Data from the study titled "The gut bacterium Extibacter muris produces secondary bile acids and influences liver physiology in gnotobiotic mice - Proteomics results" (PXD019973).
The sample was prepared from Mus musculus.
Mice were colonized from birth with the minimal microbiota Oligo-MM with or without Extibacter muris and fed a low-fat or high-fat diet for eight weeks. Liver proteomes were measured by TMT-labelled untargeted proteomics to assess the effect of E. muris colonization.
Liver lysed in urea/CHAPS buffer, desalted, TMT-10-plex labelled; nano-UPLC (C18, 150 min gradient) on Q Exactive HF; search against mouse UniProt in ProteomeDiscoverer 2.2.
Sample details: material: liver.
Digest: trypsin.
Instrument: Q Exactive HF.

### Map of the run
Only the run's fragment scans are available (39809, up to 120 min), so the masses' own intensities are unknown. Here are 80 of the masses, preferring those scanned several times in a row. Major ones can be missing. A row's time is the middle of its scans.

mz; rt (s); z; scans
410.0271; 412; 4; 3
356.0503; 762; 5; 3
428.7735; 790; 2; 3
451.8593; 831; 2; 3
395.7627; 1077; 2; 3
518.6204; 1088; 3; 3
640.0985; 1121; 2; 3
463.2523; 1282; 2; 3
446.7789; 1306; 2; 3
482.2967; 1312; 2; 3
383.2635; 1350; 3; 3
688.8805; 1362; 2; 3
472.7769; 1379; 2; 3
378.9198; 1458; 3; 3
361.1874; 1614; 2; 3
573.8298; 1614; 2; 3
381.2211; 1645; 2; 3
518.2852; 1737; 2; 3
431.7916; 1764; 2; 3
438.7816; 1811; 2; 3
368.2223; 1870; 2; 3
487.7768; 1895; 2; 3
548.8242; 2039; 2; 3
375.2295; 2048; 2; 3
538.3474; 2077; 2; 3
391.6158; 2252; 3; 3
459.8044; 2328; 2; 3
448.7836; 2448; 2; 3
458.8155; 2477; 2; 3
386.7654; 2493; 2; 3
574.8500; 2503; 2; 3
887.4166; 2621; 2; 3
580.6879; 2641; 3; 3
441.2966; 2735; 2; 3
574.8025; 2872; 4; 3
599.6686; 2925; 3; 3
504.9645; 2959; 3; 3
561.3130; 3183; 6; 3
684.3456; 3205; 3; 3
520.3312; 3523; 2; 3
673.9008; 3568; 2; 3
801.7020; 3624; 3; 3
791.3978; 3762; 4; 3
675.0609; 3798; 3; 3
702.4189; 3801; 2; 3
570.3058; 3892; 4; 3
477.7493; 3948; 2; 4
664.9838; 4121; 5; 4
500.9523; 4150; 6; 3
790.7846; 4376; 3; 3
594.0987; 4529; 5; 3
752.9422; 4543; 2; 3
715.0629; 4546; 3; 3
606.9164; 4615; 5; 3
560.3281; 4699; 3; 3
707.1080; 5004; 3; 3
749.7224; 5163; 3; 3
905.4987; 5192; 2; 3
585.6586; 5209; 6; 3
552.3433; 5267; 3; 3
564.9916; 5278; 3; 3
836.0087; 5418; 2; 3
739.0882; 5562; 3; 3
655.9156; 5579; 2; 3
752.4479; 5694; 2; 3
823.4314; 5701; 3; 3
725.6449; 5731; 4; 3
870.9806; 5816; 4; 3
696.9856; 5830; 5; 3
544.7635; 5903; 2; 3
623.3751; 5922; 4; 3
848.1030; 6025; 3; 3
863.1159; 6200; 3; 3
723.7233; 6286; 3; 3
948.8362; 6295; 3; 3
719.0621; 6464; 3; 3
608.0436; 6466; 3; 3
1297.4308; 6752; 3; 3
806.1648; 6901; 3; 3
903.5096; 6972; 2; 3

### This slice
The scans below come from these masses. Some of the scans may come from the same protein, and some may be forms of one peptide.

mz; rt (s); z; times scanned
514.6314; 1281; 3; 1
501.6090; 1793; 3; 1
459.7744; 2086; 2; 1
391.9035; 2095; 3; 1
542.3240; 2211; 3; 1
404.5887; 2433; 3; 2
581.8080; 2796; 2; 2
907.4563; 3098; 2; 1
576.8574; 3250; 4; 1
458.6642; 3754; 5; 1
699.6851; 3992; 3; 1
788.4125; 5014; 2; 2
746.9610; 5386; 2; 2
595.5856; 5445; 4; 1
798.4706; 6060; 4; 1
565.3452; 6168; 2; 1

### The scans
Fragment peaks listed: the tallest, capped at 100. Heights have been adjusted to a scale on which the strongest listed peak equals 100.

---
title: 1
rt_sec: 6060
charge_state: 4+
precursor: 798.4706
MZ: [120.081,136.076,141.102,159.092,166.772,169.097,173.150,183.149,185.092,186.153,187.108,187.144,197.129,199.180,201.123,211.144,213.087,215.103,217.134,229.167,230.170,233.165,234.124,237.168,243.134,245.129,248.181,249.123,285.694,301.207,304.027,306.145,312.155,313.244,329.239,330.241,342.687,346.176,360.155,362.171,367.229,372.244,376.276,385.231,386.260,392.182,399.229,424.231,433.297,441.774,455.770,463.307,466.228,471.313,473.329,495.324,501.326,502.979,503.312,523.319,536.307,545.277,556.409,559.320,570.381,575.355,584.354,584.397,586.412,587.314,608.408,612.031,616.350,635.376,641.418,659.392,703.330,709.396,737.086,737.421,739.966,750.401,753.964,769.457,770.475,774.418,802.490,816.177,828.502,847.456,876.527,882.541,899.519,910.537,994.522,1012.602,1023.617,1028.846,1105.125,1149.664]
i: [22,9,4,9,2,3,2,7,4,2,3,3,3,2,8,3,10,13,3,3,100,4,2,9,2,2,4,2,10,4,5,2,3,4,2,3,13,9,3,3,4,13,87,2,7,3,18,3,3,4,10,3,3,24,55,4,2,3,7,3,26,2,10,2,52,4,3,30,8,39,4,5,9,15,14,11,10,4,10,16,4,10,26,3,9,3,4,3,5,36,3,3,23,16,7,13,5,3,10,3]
Peak annotations: 376.276: y1; 473.329: y2; 237.168: y2++; 570.381: y3; 285.694: y3++; 641.418: y4; 301.207: b1; 372.244: b2; 471.313: b3; 584.397: b4; 770.475: b5; 899.519: b6; 1012.602: b7; 1149.664: b8; 753.964: b9++; 502.979: b9+++; 802.490: b10++; 584.354: b11+++; 1105.125: b15++; 737.086: b15+++; 141.102: int(AP-CO); 169.097: int(AP); 217.134: int(PF-CO); 243.134: int(EL); 245.129: int(PF); 249.123: int(FT); 346.176: int(PFT); 495.324: int(HK[TMT6plex]); 608.408: int(LHK[TMT6plex]); 703.330: int(PFTIED); 120.081: Imm-F; 159.092: Imm-W; 230.170: intact tag; 737.421: b15+++ isotope
Potential peptides: {"[TMT6plex]-AAVLWELHK[TMT6plex]PFTIEDIEVAPPK[TMT6plex]": "99%"}
Source protein: Alcohol dehydrogenase 1 (Adh1, P00329)
Probable co-eluting peptide: [TMT6plex]-HGYPLILYDVFPDVC[Carbamidomethyl]K[TMT6plex]/3 at m/z 798.77, with 536.307: y2; 587.314: b3; 635.376: y3; 750.401: y4; 847.456: y5; 910.537: b6; 994.522: y6; 1023.617: b7

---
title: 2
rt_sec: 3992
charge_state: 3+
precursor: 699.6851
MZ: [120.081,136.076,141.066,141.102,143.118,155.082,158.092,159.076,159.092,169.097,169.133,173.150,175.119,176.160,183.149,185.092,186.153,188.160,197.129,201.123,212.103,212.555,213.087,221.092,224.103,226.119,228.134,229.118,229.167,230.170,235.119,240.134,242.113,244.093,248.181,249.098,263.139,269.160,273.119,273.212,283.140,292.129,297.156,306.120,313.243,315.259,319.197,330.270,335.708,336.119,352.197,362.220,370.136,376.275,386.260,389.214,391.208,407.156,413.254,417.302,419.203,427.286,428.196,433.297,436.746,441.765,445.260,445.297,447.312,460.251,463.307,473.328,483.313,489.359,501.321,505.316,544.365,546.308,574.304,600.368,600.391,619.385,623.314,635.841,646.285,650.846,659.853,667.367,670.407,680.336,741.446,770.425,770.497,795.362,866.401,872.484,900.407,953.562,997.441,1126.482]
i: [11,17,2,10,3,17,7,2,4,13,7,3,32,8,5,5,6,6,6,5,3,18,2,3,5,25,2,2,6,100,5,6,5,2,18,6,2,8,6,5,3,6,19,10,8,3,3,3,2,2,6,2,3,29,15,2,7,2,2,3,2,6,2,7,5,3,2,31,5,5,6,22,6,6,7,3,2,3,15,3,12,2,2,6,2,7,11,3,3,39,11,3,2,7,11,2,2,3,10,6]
Peak annotations: 175.119: y1; 389.214: y3; 460.251: y4; 623.314: y5; 680.336: y6; 795.362: y7; 866.401: y8; 997.441: y9; 1126.482: y10; 445.297: b2; 670.407: b5; 335.708: b5++; 741.446: b6; 872.484: b7; 436.746: b7++; 158.092: y1-NH3; 273.119: y2-NH3; 427.286: b2-H2O; 362.220: b6-H2O++; 417.302: a2; 226.119: int(PGA); 244.093: int(ADG); 292.129: int(GYA); 297.156: int(PGAA); 336.119: int(DGY); 407.156: int(ADGY); 428.196: int(PGAAM); 136.076: Imm-Y; 230.170: intact tag
Potential peptides: {"SK[TMT6plex]PGAAMVEMADGYAVDR": "99%"}
Source protein: Heterogeneous nuclear ribonucleoprotein L (Hnrnpl, Q8R081)

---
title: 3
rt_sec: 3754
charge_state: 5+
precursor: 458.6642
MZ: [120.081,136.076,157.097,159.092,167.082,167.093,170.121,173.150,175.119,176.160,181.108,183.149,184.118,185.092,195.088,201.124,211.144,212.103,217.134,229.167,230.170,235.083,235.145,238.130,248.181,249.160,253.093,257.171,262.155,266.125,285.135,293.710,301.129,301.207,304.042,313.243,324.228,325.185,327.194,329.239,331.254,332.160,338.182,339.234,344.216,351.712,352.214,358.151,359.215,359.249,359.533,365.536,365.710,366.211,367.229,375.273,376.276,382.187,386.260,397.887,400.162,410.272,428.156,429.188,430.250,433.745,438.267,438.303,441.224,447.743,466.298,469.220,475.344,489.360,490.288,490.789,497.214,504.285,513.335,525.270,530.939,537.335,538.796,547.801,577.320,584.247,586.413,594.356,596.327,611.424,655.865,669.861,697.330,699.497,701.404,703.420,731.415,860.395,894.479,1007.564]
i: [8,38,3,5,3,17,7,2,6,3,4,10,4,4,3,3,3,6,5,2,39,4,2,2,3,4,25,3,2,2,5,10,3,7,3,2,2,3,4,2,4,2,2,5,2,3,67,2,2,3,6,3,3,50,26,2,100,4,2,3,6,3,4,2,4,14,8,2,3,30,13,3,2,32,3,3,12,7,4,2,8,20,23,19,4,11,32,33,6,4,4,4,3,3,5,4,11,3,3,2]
Peak annotations: 376.276: y1; 489.360: y2; 586.413: y3; 293.710: y3++; 699.497: y4; 367.229: b1; 184.118: b1++; 466.298: b2; 537.335: b3; 594.356: b4; 731.415: b5; 366.211: b5++; 894.479: b6; 447.743: b6++; 1007.564: b7; 504.285: b7++; 547.801: b8++; 365.536: b8+++; 596.327: b9++; 397.887: b9+++; 669.861: b10++; 530.939: b12+++; 359.249: y1-NH3; 538.796: b8-H2O++; 339.234: a1; 438.303: a2; 703.420: a5; 157.097: int(SP-CO); 167.082: int(SP-H2O); 167.093: int(GH-CO); 183.149: int(IP-CO); 185.092: int(SP); 195.088: int(GH); 201.124: int(IS); 211.144: int(IP); 253.093: int(HD); 266.125: int(AGH); 285.135: int(FH); 301.129: int(HY); 324.228: int(IPL); 332.160: int(SPF); 358.151: int(GHY); 382.187: int(PFH); 400.162: int(FHD); 429.188: int(AGHY); 469.220: int(SPFH); 497.214: int(PFHD); 120.081: Imm-F; 136.076: Imm-Y; 230.170: intact tag
Potential peptides: {"[TMT6plex]-HVAGHYISPFHDIPLK[TMT6plex]": "99%"}
Source protein: Inorganic pyrophosphatase 2, mitochondrial (Ppa2, Q91VM9)

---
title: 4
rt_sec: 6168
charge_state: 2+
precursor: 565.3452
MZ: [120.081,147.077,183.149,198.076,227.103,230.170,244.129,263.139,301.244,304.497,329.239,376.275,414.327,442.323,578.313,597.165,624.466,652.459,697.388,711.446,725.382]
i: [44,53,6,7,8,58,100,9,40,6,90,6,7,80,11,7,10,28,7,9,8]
Peak annotations: 147.077: y1; 244.129: y2; 329.239: b1; 442.323: b2; 652.459: b4; 227.103: y2-NH3; 301.244: a1; 414.327: a2; 624.466: a4; 120.081: Imm-F; 230.170: intact tag
Potential peptides: {"[TMT6plex]-VIPLFSPQ": "99%"}
Source protein: Alcohol dehydrogenase 1 (Adh1, P00329)

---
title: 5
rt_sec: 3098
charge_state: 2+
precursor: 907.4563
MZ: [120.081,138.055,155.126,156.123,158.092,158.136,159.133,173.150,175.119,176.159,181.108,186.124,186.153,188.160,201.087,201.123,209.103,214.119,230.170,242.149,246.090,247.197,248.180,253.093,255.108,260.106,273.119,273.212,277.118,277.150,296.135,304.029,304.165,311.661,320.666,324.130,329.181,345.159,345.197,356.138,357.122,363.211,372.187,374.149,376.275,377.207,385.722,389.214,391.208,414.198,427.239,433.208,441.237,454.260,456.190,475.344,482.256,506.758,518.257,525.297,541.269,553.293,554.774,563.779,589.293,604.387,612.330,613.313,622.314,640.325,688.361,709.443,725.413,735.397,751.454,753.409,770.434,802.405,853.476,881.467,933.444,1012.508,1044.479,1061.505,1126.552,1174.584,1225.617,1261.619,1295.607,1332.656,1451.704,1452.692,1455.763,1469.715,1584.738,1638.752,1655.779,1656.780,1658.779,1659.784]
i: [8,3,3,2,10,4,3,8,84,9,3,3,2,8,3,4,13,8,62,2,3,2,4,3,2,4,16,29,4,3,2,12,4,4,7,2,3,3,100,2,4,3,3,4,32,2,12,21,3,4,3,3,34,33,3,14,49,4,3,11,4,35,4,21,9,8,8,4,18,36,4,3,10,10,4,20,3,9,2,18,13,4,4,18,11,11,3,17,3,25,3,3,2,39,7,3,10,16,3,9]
Peak annotations: 175.119: y1; 389.214: y3; 518.257: y4; 589.293: y5; 688.361: y6; 802.405: y7; 933.444: y8; 1061.505: y9; 1174.584: y10; 1261.619: y11; 1332.656: y12; 1469.715: y13; 345.197: b1; 482.256: b2; 553.293: b3; 640.325: b4; 753.409: b5; 881.467: b6; 1012.508: b7; 506.758: b7++; 1126.552: b8; 563.779: b8++; 1225.617: b9; 613.313: b9++; 158.092: y1-NH3; 273.119: y2-NH3; 372.187: y3-NH3; 1044.479: y9-NH3; 1451.704: y13-H2O; 1452.692: y13-NH3; 622.314: b4-H2O; 735.397: b5-H2O; 554.774: b8-H2O++; 454.260: a2; 525.297: a3; 612.330: a4; 725.413: a5; 853.476: a6; 181.108: int(HA-CO); 186.124: int(NV-CO); 201.087: int(AE); 201.123: int(SI); 209.103: int(HA); 214.119: int(NV); 242.149: int(IQ); 246.090: int(MN); 260.106: int(QM); 296.135: int(HAS); 329.181: int(SIQ); 345.159: int(MNV); 374.149: int(QMN); 414.198: int(NVAE); 230.170: intact tag
Potential peptides: {"[TMT6plex]-DHASIQMNVAEVDR": "99%"}
Source protein: Small ribosomal subunit protein eS21 (Rps21, Q9CQR2)

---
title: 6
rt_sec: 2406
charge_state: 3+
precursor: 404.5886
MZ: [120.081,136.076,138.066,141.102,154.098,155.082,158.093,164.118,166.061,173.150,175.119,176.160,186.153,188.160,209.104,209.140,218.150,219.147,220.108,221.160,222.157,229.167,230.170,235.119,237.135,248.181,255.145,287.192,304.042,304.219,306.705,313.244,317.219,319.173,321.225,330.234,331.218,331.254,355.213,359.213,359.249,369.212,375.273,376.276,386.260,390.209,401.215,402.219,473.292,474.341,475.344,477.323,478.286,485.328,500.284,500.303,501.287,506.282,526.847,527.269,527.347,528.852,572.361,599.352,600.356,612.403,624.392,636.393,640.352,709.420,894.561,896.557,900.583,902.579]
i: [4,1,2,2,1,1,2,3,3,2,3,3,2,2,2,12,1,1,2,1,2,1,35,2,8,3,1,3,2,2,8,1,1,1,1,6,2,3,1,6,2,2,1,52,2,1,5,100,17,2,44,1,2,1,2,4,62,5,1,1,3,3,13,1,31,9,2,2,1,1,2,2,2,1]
Peak annotations: 376.276: y1; 475.344: y2; 612.403: y3; 306.705: y3++; 287.192: b1; 402.219: b2; 501.287: b3; 600.356: b4; 369.212: b5++; 359.249: y1-NH3; 473.292: a3; 572.361: a4; 209.140: int(VH-CO); 237.135: int(VH); 230.170: intact tag
Potential peptides: {"[TMT6plex]-GDVVHVK[TMT6plex]": "99%"}
Source protein: Inorganic pyrophosphatase 2, mitochondrial (Ppa2, Q91VM9)

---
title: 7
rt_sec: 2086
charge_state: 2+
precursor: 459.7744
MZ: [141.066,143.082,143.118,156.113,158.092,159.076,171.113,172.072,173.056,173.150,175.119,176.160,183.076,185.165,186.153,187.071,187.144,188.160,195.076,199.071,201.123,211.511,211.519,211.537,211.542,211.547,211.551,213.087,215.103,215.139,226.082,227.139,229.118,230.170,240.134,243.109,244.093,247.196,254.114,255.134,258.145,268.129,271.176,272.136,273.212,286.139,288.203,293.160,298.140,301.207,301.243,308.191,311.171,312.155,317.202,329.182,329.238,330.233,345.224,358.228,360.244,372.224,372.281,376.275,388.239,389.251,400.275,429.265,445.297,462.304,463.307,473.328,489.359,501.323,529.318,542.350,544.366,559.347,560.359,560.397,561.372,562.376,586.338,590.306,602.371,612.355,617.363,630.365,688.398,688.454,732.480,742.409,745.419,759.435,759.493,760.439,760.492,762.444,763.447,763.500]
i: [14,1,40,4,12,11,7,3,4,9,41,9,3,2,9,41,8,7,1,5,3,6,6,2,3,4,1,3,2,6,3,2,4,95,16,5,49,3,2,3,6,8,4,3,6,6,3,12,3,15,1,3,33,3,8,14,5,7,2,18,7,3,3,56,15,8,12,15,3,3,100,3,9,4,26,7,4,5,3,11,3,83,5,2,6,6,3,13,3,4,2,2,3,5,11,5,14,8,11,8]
Peak annotations: 376.275: y1; 463.307: y2; 562.376: y3; 732.480: y5; 187.071: b2; 244.093: b3; 445.297: y2-H2O; 544.366: y3-H2O; 358.228: y5-NH3++; 226.082: b3-H2O; 159.076: a2; 286.139: int(DGI); 230.170: intact tag
Potential peptides: {"ADGIVSK[TMT6plex]": "95%"}
Source protein: Small ribosomal subunit protein eS21 (Rps21, Q9CQR2)

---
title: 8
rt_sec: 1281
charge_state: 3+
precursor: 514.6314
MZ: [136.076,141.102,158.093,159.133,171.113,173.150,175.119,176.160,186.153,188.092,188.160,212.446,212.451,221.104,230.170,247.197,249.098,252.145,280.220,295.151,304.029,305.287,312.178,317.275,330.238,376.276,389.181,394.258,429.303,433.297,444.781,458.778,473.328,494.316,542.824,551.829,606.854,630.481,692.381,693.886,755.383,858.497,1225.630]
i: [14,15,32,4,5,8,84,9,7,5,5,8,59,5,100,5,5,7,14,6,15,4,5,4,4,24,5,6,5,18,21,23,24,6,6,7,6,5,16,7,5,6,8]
Peak annotations: 175.119: y1; 312.178: y2; 755.383: y6; 394.258: b3++; 458.778: b4++; 551.829: b6++; 158.093: y1-NH3; 295.151: y2-NH3; 542.824: b6-H2O++; 606.854: b7-H2O++; 230.170: intact tag
Potential peptides: {"[TMT6plex]-K[TMT6plex]AEEVSQHR": "98%"}
Source protein: Transport and Golgi organization protein 1 homolog (Mia3, Q8BI84)

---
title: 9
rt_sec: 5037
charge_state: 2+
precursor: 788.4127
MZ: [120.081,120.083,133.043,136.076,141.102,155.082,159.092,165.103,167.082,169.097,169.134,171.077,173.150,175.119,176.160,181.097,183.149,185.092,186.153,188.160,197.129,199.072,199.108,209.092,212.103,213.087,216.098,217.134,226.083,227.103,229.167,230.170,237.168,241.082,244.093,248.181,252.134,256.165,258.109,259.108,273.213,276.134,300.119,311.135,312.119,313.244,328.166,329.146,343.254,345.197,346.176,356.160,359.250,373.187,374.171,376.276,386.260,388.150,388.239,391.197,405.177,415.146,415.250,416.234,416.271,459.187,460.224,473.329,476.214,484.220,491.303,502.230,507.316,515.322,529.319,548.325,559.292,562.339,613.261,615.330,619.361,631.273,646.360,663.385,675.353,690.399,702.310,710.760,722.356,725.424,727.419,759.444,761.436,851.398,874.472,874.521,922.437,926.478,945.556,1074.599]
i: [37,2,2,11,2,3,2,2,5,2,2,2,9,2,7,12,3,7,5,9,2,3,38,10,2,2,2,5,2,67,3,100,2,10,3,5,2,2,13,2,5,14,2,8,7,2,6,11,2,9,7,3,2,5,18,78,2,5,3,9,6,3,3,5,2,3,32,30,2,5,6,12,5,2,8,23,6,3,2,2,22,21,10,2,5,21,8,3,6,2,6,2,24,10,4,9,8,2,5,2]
Peak annotations: 376.276: y1; 507.316: y2; 725.424: y4; 345.197: b1; 460.224: b2; 559.292: b3; 722.356: b4; 851.398: b5; 922.437: b6; 359.250: y1-NH3; 120.081: Imm-F; 136.076: Imm-Y; 230.170: intact tag
Potential peptides: {"[TMT6plex]-DDVYEAFMK[TMT6plex]": "99%"}
Source protein: WW domain-binding protein 11 (Wbp11, Q923D5)

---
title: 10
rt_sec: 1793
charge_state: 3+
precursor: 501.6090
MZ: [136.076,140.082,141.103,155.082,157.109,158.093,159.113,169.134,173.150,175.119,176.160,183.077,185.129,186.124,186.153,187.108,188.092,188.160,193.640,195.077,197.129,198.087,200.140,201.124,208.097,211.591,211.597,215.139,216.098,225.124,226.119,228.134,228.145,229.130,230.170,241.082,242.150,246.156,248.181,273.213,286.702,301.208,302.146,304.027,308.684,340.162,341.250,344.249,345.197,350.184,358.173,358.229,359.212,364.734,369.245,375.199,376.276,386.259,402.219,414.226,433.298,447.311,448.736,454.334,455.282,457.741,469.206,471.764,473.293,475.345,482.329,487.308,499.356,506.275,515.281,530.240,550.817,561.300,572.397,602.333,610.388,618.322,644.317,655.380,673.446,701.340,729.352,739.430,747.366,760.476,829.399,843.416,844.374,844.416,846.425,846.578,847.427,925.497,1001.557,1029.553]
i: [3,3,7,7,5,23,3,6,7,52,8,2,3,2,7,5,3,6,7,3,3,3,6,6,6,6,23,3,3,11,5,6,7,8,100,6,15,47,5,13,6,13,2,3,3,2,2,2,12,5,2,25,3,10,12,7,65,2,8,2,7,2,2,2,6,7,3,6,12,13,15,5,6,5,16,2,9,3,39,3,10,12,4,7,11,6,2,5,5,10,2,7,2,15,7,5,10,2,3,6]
Peak annotations: 175.119: y1; 246.156: y2; 375.199: y3; 561.300: y5; 618.322: y6; 747.366: y7; 193.640: b1++; 499.356: b2; 471.764: b6++; 1029.553: b7; 515.281: b7++; 157.109: y1-H2O; 158.093: y1-NH3; 228.145: y2-H2O; 229.130: y2-NH3; 358.173: y3-NH3; 729.352: y7-H2O; 482.329: b2-NH3; 610.388: b3-NH3; 739.430: b4-NH3; 925.497: b6-NH3; 506.275: b7-H2O++; 1001.557: a7; 230.170: intact tag
Potential peptides: {"[TMT6plex]-RLQEEGSVEAR": "99%"}
Source protein: Coiled-coil domain-containing protein 124 (Ccdc124, Q9D8X2)

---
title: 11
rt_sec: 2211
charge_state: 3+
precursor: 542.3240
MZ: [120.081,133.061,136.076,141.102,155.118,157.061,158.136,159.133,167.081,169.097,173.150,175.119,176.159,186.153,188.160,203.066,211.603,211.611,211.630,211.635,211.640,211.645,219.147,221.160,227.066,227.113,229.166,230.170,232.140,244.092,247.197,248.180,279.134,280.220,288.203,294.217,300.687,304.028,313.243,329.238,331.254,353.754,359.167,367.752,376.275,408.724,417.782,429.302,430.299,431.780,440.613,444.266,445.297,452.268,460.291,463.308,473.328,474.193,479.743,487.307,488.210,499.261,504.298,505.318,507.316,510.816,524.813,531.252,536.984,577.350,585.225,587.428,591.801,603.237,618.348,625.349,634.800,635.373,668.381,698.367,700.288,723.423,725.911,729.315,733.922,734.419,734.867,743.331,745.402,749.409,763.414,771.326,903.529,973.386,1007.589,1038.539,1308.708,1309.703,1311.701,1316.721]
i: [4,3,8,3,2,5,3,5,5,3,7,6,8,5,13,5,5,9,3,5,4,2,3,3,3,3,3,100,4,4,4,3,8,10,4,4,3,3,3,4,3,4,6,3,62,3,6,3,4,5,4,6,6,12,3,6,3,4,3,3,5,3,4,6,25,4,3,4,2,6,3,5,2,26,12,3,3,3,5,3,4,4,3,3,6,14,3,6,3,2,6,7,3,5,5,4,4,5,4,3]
Peak annotations: 376.275: y1; 463.308: y2; 577.350: y3; 763.414: y5; 1038.539: y7; 587.428: b1; 294.217: b1++; 367.752: b2++; 431.780: b3++; 460.291: b4++; 524.813: b5++; 625.349: b7++; 445.297: y2-H2O; 745.402: y5-H2O; 120.081: Imm-F; 230.170: intact tag
Potential peptides: {"[TMT6plex]-K[TMT6plex]FQGENSK[TMT6plex]": "99%"}
Source protein: Coiled-coil domain-containing protein 124 (Ccdc124, Q9D8X2)

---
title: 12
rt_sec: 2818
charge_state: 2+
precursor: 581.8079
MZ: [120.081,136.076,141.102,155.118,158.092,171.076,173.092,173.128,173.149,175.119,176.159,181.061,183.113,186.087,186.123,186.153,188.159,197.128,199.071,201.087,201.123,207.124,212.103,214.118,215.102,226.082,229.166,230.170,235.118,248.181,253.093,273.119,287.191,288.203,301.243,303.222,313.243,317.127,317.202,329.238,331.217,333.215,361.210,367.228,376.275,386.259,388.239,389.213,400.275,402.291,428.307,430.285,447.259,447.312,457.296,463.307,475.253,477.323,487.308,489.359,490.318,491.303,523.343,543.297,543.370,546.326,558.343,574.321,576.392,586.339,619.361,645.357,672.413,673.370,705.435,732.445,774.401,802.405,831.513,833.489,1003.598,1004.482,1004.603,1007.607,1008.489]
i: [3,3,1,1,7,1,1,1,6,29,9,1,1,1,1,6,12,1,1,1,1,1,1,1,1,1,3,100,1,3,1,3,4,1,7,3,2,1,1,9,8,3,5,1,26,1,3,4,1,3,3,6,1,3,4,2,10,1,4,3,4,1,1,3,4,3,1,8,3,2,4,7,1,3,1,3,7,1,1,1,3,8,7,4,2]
Relative to scan 5, this peptide measures about 651.30 Da lighter. Shared peaks include that scan's y1, y3 and y7. Moved by the same mass: that scan's b7 to 361.210 (b1 here), b8 to 475.253 (b2 here), b9 to 574.321 (b3 here).
Peak annotations: 175.119: y1; 389.213: y3; 802.405: y7; 361.210: b1; 475.253: b2; 574.321: b3; 645.357: b4; 774.401: b5; 158.092: y1-NH3; 273.119: y2-NH3; 333.215: a1; 447.259: a2; 546.326: a3; 230.170: intact tag
Potential peptides: {"[TMT6plex]-MNVAEVDR": "98%"}
Source protein: Small ribosomal subunit protein eS21 (Rps21, Q9CQR2)

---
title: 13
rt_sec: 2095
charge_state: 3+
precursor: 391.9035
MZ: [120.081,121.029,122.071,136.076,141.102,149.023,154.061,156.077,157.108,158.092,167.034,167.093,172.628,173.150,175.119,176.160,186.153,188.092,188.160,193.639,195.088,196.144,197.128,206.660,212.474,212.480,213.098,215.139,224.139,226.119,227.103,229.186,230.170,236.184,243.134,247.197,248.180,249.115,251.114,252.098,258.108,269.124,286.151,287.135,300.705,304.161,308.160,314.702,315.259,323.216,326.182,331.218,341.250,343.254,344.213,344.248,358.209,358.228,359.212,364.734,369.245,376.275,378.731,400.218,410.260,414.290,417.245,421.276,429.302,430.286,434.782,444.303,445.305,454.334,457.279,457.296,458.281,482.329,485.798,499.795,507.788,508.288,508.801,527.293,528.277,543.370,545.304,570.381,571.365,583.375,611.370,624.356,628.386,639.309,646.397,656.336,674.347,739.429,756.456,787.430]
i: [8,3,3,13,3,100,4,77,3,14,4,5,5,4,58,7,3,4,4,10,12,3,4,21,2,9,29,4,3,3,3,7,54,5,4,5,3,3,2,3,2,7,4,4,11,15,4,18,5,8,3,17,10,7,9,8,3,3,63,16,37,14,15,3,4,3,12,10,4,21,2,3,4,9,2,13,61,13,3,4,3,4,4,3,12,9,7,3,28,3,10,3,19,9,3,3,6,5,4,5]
Peak annotations: 175.119: y1; 304.161: y2; 417.245: y3; 545.304: y4; 674.347: y5; 787.430: y6; 193.639: b1++; 314.702: b3++; 756.456: b4; 378.731: b4++; 499.795: b6++; 157.108: y1-H2O; 158.092: y1-NH3; 286.151: y2-H2O; 287.135: y2-NH3; 400.218: y3-NH3; 527.293: y4-H2O; 528.277: y4-NH3; 656.336: y5-H2O; 482.329: b2-NH3; 611.370: b3-NH3; 739.429: b4-NH3; 230.170: intact tag
Potential peptides: {"[TMT6plex]-RLEQLER isolated at M+1": "99%"}
Source protein: Coiled-coil domain-containing protein 124 (Ccdc124, Q9D8X2) (or a close relative)

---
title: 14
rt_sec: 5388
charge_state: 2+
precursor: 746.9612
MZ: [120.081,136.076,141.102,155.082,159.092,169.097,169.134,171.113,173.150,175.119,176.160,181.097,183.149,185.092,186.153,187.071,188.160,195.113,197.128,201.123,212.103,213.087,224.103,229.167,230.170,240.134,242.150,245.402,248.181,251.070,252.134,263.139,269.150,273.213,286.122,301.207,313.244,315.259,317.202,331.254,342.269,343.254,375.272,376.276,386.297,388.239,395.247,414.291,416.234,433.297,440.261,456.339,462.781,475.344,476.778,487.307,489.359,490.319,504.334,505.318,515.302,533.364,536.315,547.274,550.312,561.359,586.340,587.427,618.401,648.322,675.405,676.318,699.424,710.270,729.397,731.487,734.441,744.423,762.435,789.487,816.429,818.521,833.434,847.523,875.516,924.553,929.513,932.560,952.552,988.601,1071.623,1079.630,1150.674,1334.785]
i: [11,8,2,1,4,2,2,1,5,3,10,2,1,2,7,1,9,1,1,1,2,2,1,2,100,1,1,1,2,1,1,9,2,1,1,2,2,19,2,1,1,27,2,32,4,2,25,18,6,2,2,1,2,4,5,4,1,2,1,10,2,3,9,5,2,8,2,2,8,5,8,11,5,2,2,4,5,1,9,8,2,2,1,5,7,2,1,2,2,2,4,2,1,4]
Peak annotations: 376.276: y1; 505.318: y2; 618.401: y3; 731.487: y4; 818.521: y5; 932.560: y6; 1079.630: y7; 1150.674: y8; 343.254: b1; 414.291: b2; 561.359: b3; 675.405: b4; 762.435: b5; 875.516: b6; 988.601: b7; 487.307: y2-H2O; 744.423: b5-H2O; 315.259: a1; 386.297: a2; 533.364: a3; 734.441: a5; 847.523: a6; 120.081: Imm-F; 230.170: intact tag
Potential peptides: {"[TMT6plex]-LAFNSLLEK[TMT6plex]": "99%"}
Source protein: Pre-mRNA-processing factor 40 homolog A (Prpf40a, Q9R1C7)

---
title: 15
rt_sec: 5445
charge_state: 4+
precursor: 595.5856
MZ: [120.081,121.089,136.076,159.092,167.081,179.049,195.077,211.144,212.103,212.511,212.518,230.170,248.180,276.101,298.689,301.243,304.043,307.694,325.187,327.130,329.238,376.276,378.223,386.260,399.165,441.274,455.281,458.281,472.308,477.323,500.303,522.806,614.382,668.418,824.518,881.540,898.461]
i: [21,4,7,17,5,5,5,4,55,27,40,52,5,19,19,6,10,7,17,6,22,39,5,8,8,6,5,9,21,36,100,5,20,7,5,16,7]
Peak annotations: 376.276: y1; 477.323: y2; 614.382: y3; 307.694: y3++; 824.518: y5; 881.540: y6; 441.274: y6++; 522.806: y7++; 329.238: b1; 386.260: b2; 500.303: b3; 898.461: b6; 298.689: y3-H2O++; 301.243: a1; 472.308: a3; 211.144: int(PL); 212.103: int(NP); 325.187: int(PNI); 327.130: int(DPN); 399.165: int(PWD); 136.076: Imm-Y; 159.092: Imm-W; 230.170: intact tag
Potential peptides: {"[TMT6plex]-VGNPWDPNILYGPLHTK[TMT6plex]": "99%"}
Source protein: Alpha-aminoadipic semialdehyde dehydrogenase (Aldh7a1, Q9DBF1)

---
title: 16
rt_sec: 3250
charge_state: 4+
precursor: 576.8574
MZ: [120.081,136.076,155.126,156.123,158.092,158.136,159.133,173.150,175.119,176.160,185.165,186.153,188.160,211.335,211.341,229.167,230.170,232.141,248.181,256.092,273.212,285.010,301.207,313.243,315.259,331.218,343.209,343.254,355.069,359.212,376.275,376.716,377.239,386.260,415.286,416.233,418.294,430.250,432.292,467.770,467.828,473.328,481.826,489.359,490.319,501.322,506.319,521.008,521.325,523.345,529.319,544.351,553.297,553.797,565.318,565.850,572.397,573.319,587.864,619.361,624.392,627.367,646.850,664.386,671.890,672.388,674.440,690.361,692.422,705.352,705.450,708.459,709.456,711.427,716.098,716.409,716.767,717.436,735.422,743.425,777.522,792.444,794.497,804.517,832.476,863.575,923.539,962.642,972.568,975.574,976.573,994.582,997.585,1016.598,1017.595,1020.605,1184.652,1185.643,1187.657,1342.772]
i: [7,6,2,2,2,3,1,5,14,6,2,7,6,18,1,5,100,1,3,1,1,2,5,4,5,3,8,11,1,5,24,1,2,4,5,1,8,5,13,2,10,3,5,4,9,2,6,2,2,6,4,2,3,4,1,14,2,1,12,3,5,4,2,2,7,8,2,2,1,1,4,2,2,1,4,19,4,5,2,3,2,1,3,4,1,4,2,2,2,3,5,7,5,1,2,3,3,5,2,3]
Peak annotations: 376.275: y1; 490.319: y2; 619.361: y3; 716.409: y4; 565.850: y6++; 1342.772: y8; 671.890: y8++; 343.254: b1; 506.319: b2; 863.575: b3; 432.292: b3++; 962.642: b4; 481.826: b4++; 587.864: b6++; 315.259: a1; 627.367: int(PDGK[TMT6plex]); 136.076: Imm-Y; 230.170: intact tag; 672.388: y8++ isotope
Potential peptides: {"[TMT6plex]-LYK[TMT6plex]VPDGK[TMT6plex]PENK[TMT6plex]": "99%"}
Source protein: Inorganic pyrophosphatase 2, mitochondrial (Ppa2, Q91VM9)

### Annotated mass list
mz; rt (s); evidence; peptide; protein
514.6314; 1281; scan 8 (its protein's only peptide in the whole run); [TMT6plex]-K[TMT6plex]AEEVSQHR; Mia3 (rests on one peptide)
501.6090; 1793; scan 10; [TMT6plex]-RLQEEGSVEAR; Ccdc124
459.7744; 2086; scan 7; ADGIVSK[TMT6plex]; Rps21
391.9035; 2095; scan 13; [TMT6plex]-RLEQLER isolated at M+1; Ccdc124 (or a close relative)
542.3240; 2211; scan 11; [TMT6plex]-K[TMT6plex]FQGENSK[TMT6plex]; Ccdc124
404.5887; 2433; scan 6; [TMT6plex]-GDVVHVK[TMT6plex]; Ppa2
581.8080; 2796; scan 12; [TMT6plex]-MNVAEVDR; Rps21
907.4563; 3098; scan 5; [TMT6plex]-DHASIQMNVAEVDR; Rps21
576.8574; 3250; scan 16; [TMT6plex]-LYK[TMT6plex]VPDGK[TMT6plex]PENK[TMT6plex]; Ppa2
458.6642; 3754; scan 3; [TMT6plex]-HVAGHYISPFHDIPLK[TMT6plex]; Ppa2
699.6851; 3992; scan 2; SK[TMT6plex]PGAAMVEMADGYAVDR; Hnrnpl
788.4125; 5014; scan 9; [TMT6plex]-DDVYEAFMK[TMT6plex]; Wbp11
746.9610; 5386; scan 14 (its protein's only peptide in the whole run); [TMT6plex]-LAFNSLLEK[TMT6plex]; Prpf40a (rests on one peptide)
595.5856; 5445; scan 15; [TMT6plex]-VGNPWDPNILYGPLHTK[TMT6plex]; Aldh7a1
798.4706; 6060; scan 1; [TMT6plex]-AAVLWELHK[TMT6plex]PFTIEDIEVAPPK[TMT6plex]; Adh1
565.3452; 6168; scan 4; [TMT6plex]-VIPLFSPQ; Adh1

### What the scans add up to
- Scans 1 and 4: 2 peptides of Alcohol dehydrogenase 1 (Adh1, P00329). These scans cover residues 12-33 and 90-97 of its 375 residues.
- Scans 3, 6 and 16: 3 peptides of Inorganic pyrophosphatase 2, mitochondrial (Ppa2, Q91VM9). These scans cover residues 49-64, 176-182 and 235-246 of its 330 residues.
- Scans 5, 7 and 12: 3 peptides of Small ribosomal subunit protein eS21 (Rps21, Q9CQR2). These scans cover residues 28-41 and 75-81 of its 83 residues.
- Scans 10, 11 and 13: 3 peptides of Coiled-coil domain-containing protein 124 (Ccdc124, Q9D8X2). These scans cover residues 4-11, 60-66 and 130-140 of its 217 residues. 1 of the peptides could also come from a close relative.